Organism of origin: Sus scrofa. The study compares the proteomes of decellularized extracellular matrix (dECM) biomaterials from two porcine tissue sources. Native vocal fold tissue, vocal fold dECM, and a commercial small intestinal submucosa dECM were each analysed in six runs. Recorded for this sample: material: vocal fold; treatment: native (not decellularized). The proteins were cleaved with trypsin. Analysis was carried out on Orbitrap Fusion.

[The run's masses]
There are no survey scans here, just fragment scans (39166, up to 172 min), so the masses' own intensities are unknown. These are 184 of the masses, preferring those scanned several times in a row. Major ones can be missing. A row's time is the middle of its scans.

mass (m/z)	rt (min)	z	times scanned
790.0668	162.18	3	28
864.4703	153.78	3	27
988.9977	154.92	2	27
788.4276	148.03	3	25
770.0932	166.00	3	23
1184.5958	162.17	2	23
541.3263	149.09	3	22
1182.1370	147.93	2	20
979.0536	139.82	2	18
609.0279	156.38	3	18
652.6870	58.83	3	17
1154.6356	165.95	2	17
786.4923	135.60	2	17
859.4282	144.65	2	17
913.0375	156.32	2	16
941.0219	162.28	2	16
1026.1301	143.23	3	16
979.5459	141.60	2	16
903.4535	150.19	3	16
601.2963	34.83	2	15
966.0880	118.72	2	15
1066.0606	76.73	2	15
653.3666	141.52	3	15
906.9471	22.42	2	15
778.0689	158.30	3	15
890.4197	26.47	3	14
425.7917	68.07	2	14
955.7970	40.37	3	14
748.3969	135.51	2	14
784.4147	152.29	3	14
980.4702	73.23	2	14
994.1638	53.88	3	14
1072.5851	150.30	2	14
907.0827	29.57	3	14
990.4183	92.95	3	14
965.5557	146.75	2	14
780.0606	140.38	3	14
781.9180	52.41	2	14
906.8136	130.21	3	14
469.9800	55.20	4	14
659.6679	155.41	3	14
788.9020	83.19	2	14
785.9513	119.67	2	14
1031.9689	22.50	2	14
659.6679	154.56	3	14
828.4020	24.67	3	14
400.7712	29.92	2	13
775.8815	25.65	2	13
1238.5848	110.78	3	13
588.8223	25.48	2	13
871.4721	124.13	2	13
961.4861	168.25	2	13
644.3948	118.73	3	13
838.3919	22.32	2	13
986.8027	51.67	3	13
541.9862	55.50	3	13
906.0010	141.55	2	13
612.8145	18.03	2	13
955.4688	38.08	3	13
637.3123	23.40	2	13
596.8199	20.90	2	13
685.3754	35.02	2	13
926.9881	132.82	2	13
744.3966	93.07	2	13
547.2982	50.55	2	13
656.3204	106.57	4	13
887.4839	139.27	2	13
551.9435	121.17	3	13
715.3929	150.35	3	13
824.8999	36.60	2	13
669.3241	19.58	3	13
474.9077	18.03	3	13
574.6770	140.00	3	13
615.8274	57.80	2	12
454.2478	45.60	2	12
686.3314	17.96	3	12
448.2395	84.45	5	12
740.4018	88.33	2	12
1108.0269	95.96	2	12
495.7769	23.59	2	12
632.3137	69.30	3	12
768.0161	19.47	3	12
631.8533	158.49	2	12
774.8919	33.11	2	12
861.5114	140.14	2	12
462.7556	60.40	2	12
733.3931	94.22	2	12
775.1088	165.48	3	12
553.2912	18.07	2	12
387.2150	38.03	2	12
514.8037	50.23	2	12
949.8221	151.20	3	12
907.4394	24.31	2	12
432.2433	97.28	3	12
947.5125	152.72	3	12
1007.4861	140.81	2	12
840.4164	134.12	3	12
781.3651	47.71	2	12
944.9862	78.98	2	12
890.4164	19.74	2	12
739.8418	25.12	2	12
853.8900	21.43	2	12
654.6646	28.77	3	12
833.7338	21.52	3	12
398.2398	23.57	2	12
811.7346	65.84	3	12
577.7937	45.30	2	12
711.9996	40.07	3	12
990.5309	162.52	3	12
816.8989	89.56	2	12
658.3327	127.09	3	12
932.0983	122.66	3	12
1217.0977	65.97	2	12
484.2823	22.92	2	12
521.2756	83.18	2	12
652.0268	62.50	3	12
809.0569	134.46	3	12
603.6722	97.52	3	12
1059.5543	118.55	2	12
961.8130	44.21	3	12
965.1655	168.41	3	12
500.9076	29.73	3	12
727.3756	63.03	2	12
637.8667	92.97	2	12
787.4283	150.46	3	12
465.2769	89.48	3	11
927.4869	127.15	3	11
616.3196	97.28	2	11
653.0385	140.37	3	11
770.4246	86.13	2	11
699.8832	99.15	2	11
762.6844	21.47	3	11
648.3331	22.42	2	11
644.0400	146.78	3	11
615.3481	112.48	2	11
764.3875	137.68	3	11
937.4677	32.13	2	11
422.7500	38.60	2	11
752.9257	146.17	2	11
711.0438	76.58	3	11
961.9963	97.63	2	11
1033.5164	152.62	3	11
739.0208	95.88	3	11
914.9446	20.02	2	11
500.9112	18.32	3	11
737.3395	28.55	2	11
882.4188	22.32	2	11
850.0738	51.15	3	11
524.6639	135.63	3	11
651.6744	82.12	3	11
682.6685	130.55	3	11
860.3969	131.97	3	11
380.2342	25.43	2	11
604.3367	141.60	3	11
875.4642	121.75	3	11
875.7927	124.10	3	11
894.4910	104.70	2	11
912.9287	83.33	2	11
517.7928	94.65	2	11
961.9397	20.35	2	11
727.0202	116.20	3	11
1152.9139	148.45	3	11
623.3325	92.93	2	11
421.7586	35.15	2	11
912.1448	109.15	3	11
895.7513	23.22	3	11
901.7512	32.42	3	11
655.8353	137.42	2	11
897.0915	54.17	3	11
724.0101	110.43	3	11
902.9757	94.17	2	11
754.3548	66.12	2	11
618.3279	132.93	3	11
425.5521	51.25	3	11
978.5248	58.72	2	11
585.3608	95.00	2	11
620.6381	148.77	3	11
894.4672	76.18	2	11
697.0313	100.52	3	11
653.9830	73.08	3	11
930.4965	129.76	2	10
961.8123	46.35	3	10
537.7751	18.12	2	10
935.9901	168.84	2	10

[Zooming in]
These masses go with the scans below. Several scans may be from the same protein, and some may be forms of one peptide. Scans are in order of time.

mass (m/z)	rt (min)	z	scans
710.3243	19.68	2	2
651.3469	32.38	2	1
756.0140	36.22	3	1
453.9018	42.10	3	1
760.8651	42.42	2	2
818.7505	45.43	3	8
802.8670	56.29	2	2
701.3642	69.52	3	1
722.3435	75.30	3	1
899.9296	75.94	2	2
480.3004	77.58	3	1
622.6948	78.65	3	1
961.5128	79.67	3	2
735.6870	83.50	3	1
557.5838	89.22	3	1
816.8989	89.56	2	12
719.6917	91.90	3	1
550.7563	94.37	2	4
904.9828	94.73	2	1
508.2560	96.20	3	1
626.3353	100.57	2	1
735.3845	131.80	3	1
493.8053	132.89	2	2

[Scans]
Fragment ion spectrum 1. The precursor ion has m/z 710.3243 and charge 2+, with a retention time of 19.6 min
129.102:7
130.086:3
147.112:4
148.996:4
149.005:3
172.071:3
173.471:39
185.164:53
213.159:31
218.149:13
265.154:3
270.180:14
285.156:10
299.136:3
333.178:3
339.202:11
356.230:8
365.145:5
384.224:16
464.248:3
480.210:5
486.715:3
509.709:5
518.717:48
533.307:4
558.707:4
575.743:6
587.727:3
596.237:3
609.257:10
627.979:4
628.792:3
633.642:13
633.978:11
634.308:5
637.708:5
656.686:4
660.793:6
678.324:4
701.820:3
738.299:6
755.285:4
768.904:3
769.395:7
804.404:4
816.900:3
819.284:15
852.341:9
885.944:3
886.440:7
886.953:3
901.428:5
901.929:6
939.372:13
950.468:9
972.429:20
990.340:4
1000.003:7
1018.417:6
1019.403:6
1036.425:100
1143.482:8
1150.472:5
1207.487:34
Leading candidate: no confident match

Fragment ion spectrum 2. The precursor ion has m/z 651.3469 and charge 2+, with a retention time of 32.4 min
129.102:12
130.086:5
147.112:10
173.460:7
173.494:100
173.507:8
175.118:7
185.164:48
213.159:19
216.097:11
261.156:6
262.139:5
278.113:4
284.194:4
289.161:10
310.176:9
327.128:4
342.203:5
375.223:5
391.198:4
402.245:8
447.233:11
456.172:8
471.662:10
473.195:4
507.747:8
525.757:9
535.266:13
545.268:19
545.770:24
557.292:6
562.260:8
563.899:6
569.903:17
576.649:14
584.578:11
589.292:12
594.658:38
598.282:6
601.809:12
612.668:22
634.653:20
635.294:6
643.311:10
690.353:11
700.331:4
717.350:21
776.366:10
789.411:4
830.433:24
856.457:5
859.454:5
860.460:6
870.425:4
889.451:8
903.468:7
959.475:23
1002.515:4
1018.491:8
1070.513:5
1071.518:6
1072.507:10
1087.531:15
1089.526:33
Leading candidate: VIADNVKDWNK (very high, 99%)
Source protein: Triosephosphate isomerase (TPI1, Q29371)
Annotation:
147.11	y1
261.16	y2
447.23	y3
562.26	y4
690.35	y5
903.47	y7
1018.49	y8
1089.53	y9
545.27	y9^2
601.81	y10^2
213.16	b2
284.19	b3
129.10	y1-H2O
130.09	y1-NH3
1071.52	y9-H2O
1072.51	y9-NH3
185.16	a2
545.77	y9^2 M+1

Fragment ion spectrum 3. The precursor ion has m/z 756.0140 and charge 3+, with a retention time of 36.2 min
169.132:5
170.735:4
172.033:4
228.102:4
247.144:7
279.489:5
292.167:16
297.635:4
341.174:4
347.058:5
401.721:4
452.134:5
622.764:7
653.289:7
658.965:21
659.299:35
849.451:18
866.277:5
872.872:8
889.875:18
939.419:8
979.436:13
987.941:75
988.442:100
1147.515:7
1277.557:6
Leading candidate: YKPVC[Carboxymethyl]NQVEC[Carboxymethyl]HPYLNQSK (high, 90%)
Source protein: Aldo-keto reductase (AKR1C8, Q2TJA5)
Annotation:
849.45	y7
1147.52	y9
889.88	y14^2
939.42	y15^2
987.94	y16^2
658.97	y16^3
292.17	b2
979.44	y16-NH3^2
659.30	y16^3 M+1
988.44	y16^2 M+1

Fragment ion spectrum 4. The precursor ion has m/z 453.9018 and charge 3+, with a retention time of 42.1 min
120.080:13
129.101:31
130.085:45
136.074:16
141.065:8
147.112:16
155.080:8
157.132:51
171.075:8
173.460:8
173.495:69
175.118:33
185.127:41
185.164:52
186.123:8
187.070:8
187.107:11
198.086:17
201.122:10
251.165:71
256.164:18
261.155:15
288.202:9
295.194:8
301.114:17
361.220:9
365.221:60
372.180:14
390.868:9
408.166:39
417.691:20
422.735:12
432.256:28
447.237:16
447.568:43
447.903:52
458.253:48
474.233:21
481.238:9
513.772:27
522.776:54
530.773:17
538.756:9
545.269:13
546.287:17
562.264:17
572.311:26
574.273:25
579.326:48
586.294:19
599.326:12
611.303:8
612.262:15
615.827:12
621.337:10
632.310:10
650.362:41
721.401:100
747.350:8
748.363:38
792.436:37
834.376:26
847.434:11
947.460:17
Relative to scan 2, the neutral mass is about 58.00 Da heavier. Shared peaks include scan 2's y1, y2, y3 and y4. Shifted by that mass, divided by the ion's charge: that scan's y5 to 748.36, y9^2 to 574.27.
Leading candidate: VIADNVK[Carboxymethyl]DWNK (moderate, 75%)
Source protein: Triosephosphate isomerase (TPI1, Q29371), if the peptide is right
Annotation:
147.11	y1
261.16	y2
447.24	y3
562.26	y4
748.36	y5
847.43	y6
481.24	y7^2
538.76	y8^2
574.27	y9^2
129.10	y1-H2O
130.09	y1-NH3
185.16	a2
447.90	precursor-H2O^3

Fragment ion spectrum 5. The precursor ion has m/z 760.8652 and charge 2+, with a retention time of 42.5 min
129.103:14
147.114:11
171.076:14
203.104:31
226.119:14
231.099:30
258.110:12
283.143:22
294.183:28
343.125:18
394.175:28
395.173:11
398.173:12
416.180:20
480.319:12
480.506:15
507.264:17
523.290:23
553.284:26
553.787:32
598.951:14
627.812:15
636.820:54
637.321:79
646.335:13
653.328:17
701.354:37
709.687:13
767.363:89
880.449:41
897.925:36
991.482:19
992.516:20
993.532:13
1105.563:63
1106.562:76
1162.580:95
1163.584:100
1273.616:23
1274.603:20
Leading candidate: TEQGPQIDETQFK (very high, 99%)
Source protein: Aldehyde dehydrogenase, mitochondrial (ALDH2, Q2XQV4)
Annotation:
147.11	y1
294.18	y2
523.29	y4
767.36	y6
880.45	y7
1105.56	y9
553.28	y9^2
1162.58	y10
231.10	b2
416.18	b4
129.10	y1-H2O
991.48	y8-NH3
1273.62	y11-NH3
636.82	y11-H2O^2
398.17	b4-H2O
203.10	a2
226.12	int(PQ)
258.11	int(EQ)
283.14	int(QGP)
553.79	y9^2 M+1
637.32	y11-H2O^2 M+1
1106.56	y9 M+1
1163.58	y10 M+1

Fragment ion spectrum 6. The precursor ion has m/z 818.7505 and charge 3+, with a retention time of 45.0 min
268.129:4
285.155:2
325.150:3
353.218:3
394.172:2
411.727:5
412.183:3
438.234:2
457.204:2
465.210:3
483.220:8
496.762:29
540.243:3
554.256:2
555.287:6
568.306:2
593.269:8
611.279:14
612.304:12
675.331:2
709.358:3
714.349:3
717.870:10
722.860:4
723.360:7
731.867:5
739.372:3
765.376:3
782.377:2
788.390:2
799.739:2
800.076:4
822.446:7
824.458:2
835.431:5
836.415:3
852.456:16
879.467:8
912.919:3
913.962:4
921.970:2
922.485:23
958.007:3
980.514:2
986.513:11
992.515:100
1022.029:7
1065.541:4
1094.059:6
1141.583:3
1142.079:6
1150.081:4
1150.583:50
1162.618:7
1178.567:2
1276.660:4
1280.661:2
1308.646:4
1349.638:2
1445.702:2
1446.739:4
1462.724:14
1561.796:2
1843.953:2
Leading candidate: unassigned

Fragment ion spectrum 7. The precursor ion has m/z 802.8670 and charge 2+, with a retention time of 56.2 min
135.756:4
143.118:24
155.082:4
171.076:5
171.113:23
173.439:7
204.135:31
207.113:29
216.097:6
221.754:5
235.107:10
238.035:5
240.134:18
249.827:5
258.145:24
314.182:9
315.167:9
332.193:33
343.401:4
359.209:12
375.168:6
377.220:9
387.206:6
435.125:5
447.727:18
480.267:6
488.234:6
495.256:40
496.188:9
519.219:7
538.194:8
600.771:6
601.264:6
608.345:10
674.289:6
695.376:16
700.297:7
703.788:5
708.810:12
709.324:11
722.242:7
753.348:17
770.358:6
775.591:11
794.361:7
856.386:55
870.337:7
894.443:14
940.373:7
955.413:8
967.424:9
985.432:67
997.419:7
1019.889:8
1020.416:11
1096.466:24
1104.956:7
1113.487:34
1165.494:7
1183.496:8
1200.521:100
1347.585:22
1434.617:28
Leading candidate: VASFSQEC[Carboxymethyl]SLYQGK (very high, 99%)
Source protein: Thiol proteinase inhibitor (KNG1, A0A8D1R1V5)
Annotation:
204.14	y2
332.19	y3
495.26	y4
608.35	y5
695.38	y6
856.39	y7
985.43	y8
1113.49	y9
1200.52	y10
600.77	y10^2
1347.59	y11
674.29	y11^2
1434.62	y12
171.11	b2
258.15	b3
314.18	y3-H2O
315.17	y3-NH3
967.42	y8-H2O
1096.47	y9-NH3
1183.50	y10-NH3
708.81	y12-H2O^2
240.13	b3-H2O
387.21	b4-H2O
143.12	a2
794.36	precursor-NH3^2
207.11	int(SF-CO)
216.10	int(SQ)
235.11	int(SF)

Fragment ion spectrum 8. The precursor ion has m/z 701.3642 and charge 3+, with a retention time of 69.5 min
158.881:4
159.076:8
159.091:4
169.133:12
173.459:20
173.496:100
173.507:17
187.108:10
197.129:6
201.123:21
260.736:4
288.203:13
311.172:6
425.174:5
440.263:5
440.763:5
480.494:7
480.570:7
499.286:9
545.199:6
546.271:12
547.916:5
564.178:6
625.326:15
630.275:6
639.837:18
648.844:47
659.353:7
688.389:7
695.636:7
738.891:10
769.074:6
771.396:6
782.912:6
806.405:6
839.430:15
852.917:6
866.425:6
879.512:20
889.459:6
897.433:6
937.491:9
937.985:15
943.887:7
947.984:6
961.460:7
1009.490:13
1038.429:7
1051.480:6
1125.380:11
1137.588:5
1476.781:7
Leading candidate: DIPVNSPELEEPLNHSIAK (high, 90%)
Source protein: Thiol proteinase inhibitor (KNG1, A0A8D1R1V5)
Annotation:
879.51	y8
440.26	y8^2
1137.59	y10
1476.78	y13
738.89	y13^2
839.43	y15^2
937.49	y17^2
625.33	y17^3
201.12	a2
440.76	y8^2 M+1
937.99	y17^2 M+1

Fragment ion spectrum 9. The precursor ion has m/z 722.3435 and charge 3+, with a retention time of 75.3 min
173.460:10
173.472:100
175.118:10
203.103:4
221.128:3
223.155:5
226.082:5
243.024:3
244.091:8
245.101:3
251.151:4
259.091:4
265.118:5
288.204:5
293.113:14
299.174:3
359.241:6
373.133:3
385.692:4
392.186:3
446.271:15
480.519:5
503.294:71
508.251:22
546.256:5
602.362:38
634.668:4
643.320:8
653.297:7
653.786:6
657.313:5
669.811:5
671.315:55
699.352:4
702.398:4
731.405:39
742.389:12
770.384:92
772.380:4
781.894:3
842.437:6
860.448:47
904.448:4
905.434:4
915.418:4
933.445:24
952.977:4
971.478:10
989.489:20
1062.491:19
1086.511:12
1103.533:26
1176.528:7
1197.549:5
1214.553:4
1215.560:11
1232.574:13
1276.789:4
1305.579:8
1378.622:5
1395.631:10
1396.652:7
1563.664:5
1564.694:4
Leading candidate: HIDAAYVYENEEEVGSALR (very high, 99%)
Source protein: Aldo-keto reductase (AKR1C8, Q2TJA5)
Annotation:
175.12	y1
288.20	y2
359.24	y3
446.27	y4
503.29	y5
602.36	y6
731.41	y7
860.45	y8
989.49	y9
1103.53	y10
1232.57	y11
1395.63	y12
251.15	b2
508.25	b5
671.32	b6
770.38	b7
385.69	b7^2
933.45	b8
1062.49	b9
1176.53	b10
1305.58	b11
653.30	b11^2
1563.66	b13
842.44	y8-H2O
971.48	y9-H2O
1086.51	y10-NH3
1214.55	y11-H2O
1215.56	y11-NH3
1378.62	y12-NH3
223.16	a2
643.32	a6
742.39	a7
226.08	int(EN-H2O)
244.09	int(EN)
259.09	int(EE)
265.12	int(YE-CO)
293.11	int(YE)
373.13	int(ENE)

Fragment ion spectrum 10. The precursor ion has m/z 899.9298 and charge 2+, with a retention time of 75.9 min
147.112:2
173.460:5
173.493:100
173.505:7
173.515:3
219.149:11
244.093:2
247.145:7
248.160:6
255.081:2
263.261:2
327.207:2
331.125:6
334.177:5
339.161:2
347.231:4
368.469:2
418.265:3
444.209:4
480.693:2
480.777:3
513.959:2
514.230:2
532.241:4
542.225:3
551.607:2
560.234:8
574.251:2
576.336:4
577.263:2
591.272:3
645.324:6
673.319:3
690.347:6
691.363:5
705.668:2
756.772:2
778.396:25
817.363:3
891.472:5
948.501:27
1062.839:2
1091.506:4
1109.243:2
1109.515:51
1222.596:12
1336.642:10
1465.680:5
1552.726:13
Leading candidate: VFSENLC[Carboxymethyl]GLSDSAAVTK (very high, 99%)
Source protein: Myosin-binding protein H (A0A8D1W4V3)
Annotation:
147.11	y1
248.16	y2
347.23	y3
418.27	y4
576.34	y6
691.36	y7
778.40	y8
891.47	y9
948.50	y10
1109.52	y11
1222.60	y12
1336.64	y13
1465.68	y14
1552.73	y15
247.15	b2
334.18	b3
577.26	b5
690.35	b6
1091.51	y11-H2O
560.23	b5-NH3
673.32	b6-NH3
219.15	a2
244.09	int(EN)
331.13	int(SEN)
444.21	int(SENL)

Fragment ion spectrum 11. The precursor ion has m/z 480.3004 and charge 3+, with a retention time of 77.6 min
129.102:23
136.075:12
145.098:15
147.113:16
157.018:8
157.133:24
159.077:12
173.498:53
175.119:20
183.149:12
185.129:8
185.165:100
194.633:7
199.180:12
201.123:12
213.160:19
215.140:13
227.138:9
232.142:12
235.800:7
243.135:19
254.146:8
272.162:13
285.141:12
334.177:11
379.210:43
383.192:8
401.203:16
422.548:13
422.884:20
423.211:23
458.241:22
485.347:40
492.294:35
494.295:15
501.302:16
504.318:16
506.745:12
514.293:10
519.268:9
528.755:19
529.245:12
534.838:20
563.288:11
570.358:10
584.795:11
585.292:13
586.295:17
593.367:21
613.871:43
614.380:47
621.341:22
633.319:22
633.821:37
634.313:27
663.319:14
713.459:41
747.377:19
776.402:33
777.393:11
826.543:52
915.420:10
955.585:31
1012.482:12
Leading candidate: VISALELVEPIKK (very high, 99%)
Source protein: Prosaposin (A0A8D1VTM6)
Annotation:
147.11	y1
485.35	y4
713.46	y6
826.54	y7
955.59	y8
534.84	y9^2
570.36	y10^2
613.87	y11^2
213.16	b2
129.10	y1-H2O
185.17	a2
272.16	int(ISA)
401.20	int(SALE)
Apparently also in the isolation window: KTVTAMDVVYALK [z=3] - y4 494.30, b5 501.30, y5 593.37, b7 747.38

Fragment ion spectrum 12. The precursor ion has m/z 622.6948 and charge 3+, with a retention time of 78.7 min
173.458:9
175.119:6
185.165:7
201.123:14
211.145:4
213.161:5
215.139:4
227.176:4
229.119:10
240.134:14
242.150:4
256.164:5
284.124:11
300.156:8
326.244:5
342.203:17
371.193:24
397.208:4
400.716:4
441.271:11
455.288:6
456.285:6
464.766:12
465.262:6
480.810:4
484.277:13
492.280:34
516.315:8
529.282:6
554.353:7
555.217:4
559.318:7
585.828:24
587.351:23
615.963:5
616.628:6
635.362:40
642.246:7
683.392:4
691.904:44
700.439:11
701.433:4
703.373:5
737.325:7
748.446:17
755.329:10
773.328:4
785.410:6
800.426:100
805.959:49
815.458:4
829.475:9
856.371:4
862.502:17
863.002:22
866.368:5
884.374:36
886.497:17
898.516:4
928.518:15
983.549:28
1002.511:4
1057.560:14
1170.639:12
Leading candidate: AAIDILVIEKPGSPSSIR (very high, 99%)
Source protein: Myosin-binding protein H (A0A8D1W4V3)
Annotation:
175.12	y1
559.32	y5
703.37	y7
800.43	y8
400.72	y8^2
928.52	y9
464.77	y9^2
1057.56	y10
529.28	y10^2
1170.64	y11
585.83	y11^2
635.36	y12^2
691.90	y13^2
748.45	y14^2
805.96	y15^2
862.50	y16^2
256.16	b3
371.19	b4
484.28	b5
683.39	y13-NH3^2
456.29	a5
185.17	int(LV-CO)
201.12	int(SI)
213.16	int(LV)
227.18	int(IL)
229.12	int(ID)
300.16	int(AID)
326.24	int(ILV)
342.20	int(IDI)
441.27	int(DILV)
455.29	int(IDIL)
863.00	y16^2 M+1
Apparently also in the isolation window: GSDHSASLEPGELAELVR [z=3] - y4 516.32, b6 555.22, y5 587.35, b7 642.25, y6 700.44, b8 755.33, y7 829.48, b9 884.37, y8 886.50, y9 983.55

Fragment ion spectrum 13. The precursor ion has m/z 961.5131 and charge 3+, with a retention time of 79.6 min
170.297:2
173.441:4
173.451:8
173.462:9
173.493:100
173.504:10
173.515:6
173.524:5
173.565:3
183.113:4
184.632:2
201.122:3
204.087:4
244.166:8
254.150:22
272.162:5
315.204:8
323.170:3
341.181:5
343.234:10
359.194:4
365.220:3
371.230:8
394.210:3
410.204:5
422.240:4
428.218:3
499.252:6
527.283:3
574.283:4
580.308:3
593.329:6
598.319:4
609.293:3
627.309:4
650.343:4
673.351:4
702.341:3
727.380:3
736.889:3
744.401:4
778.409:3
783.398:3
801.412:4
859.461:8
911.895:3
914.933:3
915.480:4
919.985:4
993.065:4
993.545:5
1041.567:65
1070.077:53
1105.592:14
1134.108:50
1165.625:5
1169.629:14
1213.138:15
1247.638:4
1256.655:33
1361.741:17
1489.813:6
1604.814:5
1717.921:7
Leading candidate: VTAVSSAGAGPPAVLDQPVHIQETIEAPK (very high, 99%)
Source protein: Myosin-binding protein H (A0A8D1W4V3)
Annotation:
244.17	y2
315.20	y3
394.21	y7^2
915.48	y8
1361.74	y12
1489.81	y13
1604.81	y14
859.46	y15^2
1041.57	y19^2
1070.08	y20^2
1105.59	y21^2
1134.11	y22^2
1169.63	y23^2
1213.14	y24^2
1256.66	y25^2
201.12	b2
272.16	b3
371.23	b4
673.35	b8
744.40	b9
801.41	b10
1165.63	b14
1717.92	b19
736.89	y13-NH3^2
183.11	b2-H2O
254.15	b3-H2O
527.28	b6-H2O
598.32	b7-H2O
783.40	b10-H2O
343.23	a4
323.17	int(AGPP)
359.19	int(TAVS)
365.22	int(PPAV)
593.33	int(PPAVLD)

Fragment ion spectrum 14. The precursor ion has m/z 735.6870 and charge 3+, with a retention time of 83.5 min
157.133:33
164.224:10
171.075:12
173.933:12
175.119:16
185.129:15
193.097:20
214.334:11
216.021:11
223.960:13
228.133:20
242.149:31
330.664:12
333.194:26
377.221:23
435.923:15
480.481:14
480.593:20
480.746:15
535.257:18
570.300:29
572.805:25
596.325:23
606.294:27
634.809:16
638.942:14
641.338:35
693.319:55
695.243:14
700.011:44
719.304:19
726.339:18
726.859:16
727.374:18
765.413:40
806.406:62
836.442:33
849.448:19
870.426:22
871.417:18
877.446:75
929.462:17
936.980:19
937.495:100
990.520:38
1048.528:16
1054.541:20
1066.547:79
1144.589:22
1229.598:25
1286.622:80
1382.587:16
Leading candidate: QSN[Deamidated]NKYAASSYLALSASDWK (low, 45%); or QSNN[Deamidated]KYAASSYLALSASDWK (low, 45%)
Source protein: Ig lambda chain C region (P01846)
Annotation, assuming the first:
333.19	y2
535.26	y4
606.29	y5
693.32	y6
806.41	y7
877.45	y8
990.52	y9
726.86	y14-NH3^2
929.46	y17-NH3^2
719.30	b6-NH3
870.43	b17-H2O^2

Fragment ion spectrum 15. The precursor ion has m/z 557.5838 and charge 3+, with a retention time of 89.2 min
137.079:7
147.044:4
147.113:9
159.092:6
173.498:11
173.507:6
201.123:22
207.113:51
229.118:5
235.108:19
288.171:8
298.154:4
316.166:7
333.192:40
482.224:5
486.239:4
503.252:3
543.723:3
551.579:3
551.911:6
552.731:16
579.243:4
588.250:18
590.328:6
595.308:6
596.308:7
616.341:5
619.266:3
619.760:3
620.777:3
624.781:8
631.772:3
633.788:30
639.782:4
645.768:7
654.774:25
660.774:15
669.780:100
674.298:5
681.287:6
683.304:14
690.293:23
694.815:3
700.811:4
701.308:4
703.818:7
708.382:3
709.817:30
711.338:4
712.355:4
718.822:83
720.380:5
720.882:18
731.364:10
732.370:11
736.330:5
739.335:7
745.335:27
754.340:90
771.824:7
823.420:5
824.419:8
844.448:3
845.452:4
Leading candidate: no confident match

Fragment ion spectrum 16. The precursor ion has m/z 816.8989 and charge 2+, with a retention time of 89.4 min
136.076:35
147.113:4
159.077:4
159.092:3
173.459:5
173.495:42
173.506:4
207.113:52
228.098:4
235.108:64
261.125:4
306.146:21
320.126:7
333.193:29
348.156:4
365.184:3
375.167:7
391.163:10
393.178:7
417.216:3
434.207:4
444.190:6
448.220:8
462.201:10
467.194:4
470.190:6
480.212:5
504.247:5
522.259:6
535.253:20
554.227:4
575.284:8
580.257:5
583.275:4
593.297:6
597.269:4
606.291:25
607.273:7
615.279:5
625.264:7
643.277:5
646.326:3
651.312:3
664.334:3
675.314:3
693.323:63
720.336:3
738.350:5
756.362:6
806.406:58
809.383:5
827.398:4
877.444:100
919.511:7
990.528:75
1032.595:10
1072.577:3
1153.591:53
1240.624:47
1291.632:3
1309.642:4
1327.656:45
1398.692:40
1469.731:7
Leading candidate: YAASSYLALSASDWK (very high, 99%)
Source protein: Ig lambda chain C region (P01846)
Annotation:
147.11	y1
333.19	y2
448.22	y3
535.25	y4
606.29	y5
693.32	y6
806.41	y7
877.44	y8
990.53	y9
1153.59	y10
1240.62	y11
1327.66	y12
664.33	y12^2
1398.69	y13
1469.73	y14
235.11	b2
306.15	b3
393.18	b4
480.21	b5
643.28	b6
756.36	b7
827.40	b8
675.31	y6-H2O
1309.64	y12-H2O
375.17	b4-H2O
462.20	b5-H2O
625.26	b6-H2O
738.35	b7-H2O
809.38	b8-H2O
207.11	a2
365.18	a4
615.28	a6
159.08	int(AS)
136.08	immonium Y
159.09	immonium W

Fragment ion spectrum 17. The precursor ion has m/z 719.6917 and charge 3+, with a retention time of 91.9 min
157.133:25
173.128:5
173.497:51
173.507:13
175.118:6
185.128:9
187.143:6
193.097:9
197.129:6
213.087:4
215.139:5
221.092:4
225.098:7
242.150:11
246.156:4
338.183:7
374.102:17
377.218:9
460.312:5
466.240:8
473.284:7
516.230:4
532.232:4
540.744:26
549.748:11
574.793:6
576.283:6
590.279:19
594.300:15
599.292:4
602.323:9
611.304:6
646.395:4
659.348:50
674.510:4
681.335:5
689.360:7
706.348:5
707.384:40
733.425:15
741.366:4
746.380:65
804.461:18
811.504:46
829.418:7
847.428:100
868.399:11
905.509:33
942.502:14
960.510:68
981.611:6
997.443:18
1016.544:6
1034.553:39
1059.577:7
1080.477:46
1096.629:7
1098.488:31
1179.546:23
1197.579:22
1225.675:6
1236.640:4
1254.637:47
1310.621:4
Leading candidate: SHIQQIC[Carboxymethyl]ETVLTSGENLAR (very high, 99%)
Source protein: Glutathione S-transferase LANCL1 (LANCL1, A0A8D0MU85)
Annotation:
175.12	y1
246.16	y2
473.28	y4
602.32	y5
659.35	y6
746.38	y7
847.43	y8
960.51	y9
1059.58	y10
225.10	b2
338.18	b3
466.24	b4
594.30	b5
707.38	b6
868.40	b7
997.44	b8
1098.49	b9
549.75	b9^2
706.35	b12^2
829.42	y8-H2O
942.50	y9-H2O
576.28	b5-H2O
1080.48	b9-H2O
540.74	b9-H2O^2
1179.55	b10-H2O
590.28	b10-H2O^2
187.14	int(LT-CO)
197.13	int(LT-H2O)
215.14	int(LT)
Apparently also in the isolation window: ALGYETASWSLIK [z=2] - b2 185.13, b3 242.15, y4 460.31, y5 646.40, y6 733.43, y7 804.46, y8 905.51, y9 1034.55, y11 1254.64

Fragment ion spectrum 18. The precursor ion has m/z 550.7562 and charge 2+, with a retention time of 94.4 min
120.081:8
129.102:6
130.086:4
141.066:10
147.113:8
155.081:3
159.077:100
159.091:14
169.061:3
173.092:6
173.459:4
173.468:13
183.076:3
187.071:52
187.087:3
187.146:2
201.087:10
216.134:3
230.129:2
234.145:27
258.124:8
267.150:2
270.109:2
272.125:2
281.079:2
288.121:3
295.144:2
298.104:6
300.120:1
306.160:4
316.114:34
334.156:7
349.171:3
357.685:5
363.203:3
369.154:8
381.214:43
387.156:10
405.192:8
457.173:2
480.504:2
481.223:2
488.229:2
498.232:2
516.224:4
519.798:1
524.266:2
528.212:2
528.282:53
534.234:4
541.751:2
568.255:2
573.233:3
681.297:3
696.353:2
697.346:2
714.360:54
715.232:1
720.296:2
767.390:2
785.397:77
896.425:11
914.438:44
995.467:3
Leading candidate: DAEAWFFSK (very high, 99%)
Source protein: Keratin 15 (KRT15, A0A8D1RBU8) (or a close relative)
Annotation:
147.11	y1
234.15	y2
381.21	y3
528.28	y4
714.36	y5
357.69	y5^2
785.40	y6
914.44	y7
187.07	b2
316.11	b3
573.23	b5
720.30	b6
129.10	y1-H2O
130.09	y1-NH3
216.13	y2-H2O
363.20	y3-H2O
696.35	y5-H2O
349.17	y5-NH3^2
767.39	y6-H2O
896.43	y7-H2O
169.06	b2-H2O
298.10	b3-H2O
159.08	a2
288.12	a3
541.75	precursor-H2O^2
173.09	int(AE-CO)
183.08	int(AE-H2O)
201.09	int(AE)
230.13	int(AW-CO)
258.12	int(AW)
267.15	int(FF-CO)
272.13	int(AEA)
295.14	int(FF)
306.16	int(WF-CO)
334.16	int(WF)
405.19	int(AWF)
481.22	int(WFF)
534.23	int(EAWF)
568.26	int(WFFS)
120.08	immonium F
159.09	immonium W

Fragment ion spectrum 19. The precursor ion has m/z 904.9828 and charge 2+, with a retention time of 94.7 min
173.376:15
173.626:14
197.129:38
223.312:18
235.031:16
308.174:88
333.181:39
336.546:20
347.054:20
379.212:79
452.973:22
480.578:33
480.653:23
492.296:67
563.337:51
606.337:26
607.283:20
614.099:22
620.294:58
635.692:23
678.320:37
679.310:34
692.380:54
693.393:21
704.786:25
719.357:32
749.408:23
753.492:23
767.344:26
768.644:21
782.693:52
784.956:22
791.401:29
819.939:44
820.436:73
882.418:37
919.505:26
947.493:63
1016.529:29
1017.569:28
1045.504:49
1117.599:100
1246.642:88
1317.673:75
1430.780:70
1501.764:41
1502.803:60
Leading candidate: VAHALAEGLGVIAC[Carboxymethyl]IGEK (very high, 99%)
Source protein: Triosephosphate isomerase (TPI1, Q29371)
Annotation:
333.18	y3
607.28	y5
678.32	y6
791.40	y7
947.49	y9
1117.60	y11
1246.64	y12
1317.67	y13
1430.78	y14
819.94	y16^2
308.17	b3
379.21	b4
492.30	b5
563.34	b6
692.38	b7
749.41	b8
919.51	b10
820.44	y16^2 M+1

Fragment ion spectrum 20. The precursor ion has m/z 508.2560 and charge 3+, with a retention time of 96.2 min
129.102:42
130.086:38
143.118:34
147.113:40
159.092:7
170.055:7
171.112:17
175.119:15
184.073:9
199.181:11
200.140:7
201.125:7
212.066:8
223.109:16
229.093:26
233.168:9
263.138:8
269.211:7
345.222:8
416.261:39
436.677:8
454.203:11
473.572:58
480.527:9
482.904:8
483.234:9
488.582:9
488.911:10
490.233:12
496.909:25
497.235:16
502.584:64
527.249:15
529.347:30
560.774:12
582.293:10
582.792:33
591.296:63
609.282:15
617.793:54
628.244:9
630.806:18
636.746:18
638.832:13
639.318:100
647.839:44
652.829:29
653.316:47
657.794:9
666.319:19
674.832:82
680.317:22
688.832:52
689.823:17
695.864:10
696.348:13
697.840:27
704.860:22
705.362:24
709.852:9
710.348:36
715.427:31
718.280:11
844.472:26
Leading candidate: NNLGELINTLNAAK, carrying a calcium ion in place of two protons (+37.947 Da) at an undetermined site (very low, 30%)
Source protein: Triosephosphate isomerase (TPI1, Q29371), if the peptide is right
Annotation:
147.11	y1
591.30	y11^2
647.84	y12^2
704.86	y13^2
229.09	b2
129.10	y1-H2O
130.09	y1-NH3
200.14	y2-H2O
201.13	y2-NH3
582.29	y11-H2O^2
638.83	y12-H2O^2
696.35	y13-NH3^2
212.07	b2-NH3
502.58	precursor-NH3^3
705.36	y13^2 M+1

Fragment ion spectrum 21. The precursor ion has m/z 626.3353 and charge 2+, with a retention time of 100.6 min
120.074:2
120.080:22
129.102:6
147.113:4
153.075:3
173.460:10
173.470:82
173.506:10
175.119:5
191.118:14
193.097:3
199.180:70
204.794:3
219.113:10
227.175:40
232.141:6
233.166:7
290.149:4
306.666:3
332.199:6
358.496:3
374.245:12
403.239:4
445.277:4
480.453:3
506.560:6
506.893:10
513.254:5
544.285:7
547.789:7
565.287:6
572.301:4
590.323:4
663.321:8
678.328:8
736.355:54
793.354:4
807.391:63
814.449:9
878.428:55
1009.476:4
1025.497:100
Leading candidate: IIFAAGNFWGR (very high, 99%)
Source protein: Ornithine aminotransferase (B0LY44)
Annotation:
175.12	y1
232.14	y2
565.29	y4
736.36	y6
807.39	y7
878.43	y8
1025.50	y9
513.25	y9^2
227.18	b2
374.25	b3
445.28	b4
199.18	a2
191.12	int(FA-CO)
219.11	int(FA)
290.15	int(FAA)
332.20	int(IFA)
120.08	immonium F

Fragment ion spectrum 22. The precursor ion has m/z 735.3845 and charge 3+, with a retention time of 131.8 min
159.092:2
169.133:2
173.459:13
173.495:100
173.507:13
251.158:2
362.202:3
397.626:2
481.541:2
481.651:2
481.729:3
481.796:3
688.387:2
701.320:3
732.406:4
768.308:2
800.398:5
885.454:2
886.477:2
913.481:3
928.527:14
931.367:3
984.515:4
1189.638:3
Leading candidate: DWNK[Carboxymethyl]VVLAYEPVWAIGTGK (very low, 35%)
Source protein: Triosephosphate isomerase (TPI1, Q29371), if the peptide is right
Annotation:
362.20	y4
732.41	y7
928.53	y9
701.32	b5
800.40	b6
913.48	b7
984.52	b8
886.48	y16-NH3^2
159.09	immonium W

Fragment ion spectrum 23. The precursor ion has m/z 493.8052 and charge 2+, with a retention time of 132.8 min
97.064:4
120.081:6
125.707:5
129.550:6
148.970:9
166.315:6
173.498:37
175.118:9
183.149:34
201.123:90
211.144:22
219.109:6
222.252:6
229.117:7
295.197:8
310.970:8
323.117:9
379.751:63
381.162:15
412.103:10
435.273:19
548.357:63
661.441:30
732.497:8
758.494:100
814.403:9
Leading candidate: none found

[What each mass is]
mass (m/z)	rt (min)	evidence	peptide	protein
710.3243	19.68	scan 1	not assigned	-
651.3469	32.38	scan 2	VIADNVKDWNK	TPI1
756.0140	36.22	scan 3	YKPVC[Carboxymethyl]NQVEC[Carboxymethyl]HPYLNQSK	AKR1C8
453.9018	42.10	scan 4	VIADNVK[Carboxymethyl]DWNK (uncertain)	TPI1, if the peptide is right
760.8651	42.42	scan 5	TEQGPQIDETQFK	ALDH2
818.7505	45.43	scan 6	not assigned	-
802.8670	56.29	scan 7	VASFSQEC[Carboxymethyl]SLYQGK	KNG1
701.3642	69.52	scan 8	DIPVNSPELEEPLNHSIAK	KNG1
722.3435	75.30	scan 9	HIDAAYVYENEEEVGSALR	AKR1C8
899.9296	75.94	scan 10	VFSENLC[Carboxymethyl]GLSDSAAVTK	Myosin-binding protein H (A0A8D1W4V3)
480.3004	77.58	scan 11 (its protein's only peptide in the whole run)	VISALELVEPIKK	Prosaposin (A0A8D1VTM6) (rests on one peptide)
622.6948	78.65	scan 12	AAIDILVIEKPGSPSSIR	Myosin-binding protein H (A0A8D1W4V3)
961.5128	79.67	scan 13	VTAVSSAGAGPPAVLDQPVHIQETIEAPK	Myosin-binding protein H (A0A8D1W4V3)
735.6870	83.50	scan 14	QSN[Deamidated]NKYAASSYLALSASDWK (uncertain)	Ig lambda chain C region (P01846)
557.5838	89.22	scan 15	not assigned	-
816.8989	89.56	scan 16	YAASSYLALSASDWK	Ig lambda chain C region (P01846)
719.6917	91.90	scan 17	SHIQQIC[Carboxymethyl]ETVLTSGENLAR	LANCL1
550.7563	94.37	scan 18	DAEAWFFSK	KRT15 (or a close relative)
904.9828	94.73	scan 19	VAHALAEGLGVIAC[Carboxymethyl]IGEK	TPI1
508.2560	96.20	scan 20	NNLGELINTLNAAK, carrying a calcium ion in place of two protons (+37.947 Da) at an undetermined site (only a guess)	TPI1, if the peptide is right
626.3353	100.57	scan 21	IIFAAGNFWGR	Ornithine aminotransferase (B0LY44)
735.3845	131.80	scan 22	DWNK[Carboxymethyl]VVLAYEPVWAIGTGK (only a guess)	TPI1, if the peptide is right
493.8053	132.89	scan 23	not assigned	-

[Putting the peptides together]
- Scans 2 and 19: 2 peptides of Triosephosphate isomerase (TPI1, Q29371). These scans cover residues 114-131 and 150-160 of its 248 residues. Scans 4, 20 and 22 may belong here too.
- Scans 3 and 9: 2 peptides of Aldo-keto reductase (AKR1C8, Q2TJA5). These scans cover residues 47-65 and 183-200 of its 322 residues.
- Scans 7 and 8: 2 peptides of Thiol proteinase inhibitor (KNG1, A0A8D1R1V5). These scans cover residues 241-254 and 270-288 of its 632 residues.
- Scans 10, 12 and 13: 3 peptides of Myosin-binding protein H (A0A8D1W4V3). These scans cover residues 179-207, 291-308 and 374-390 of its 515 residues.
- Scans 14 and 16: 2 peptides of Ig lambda chain C region (P01846). These scans cover residues 60-79 of its 105 residues.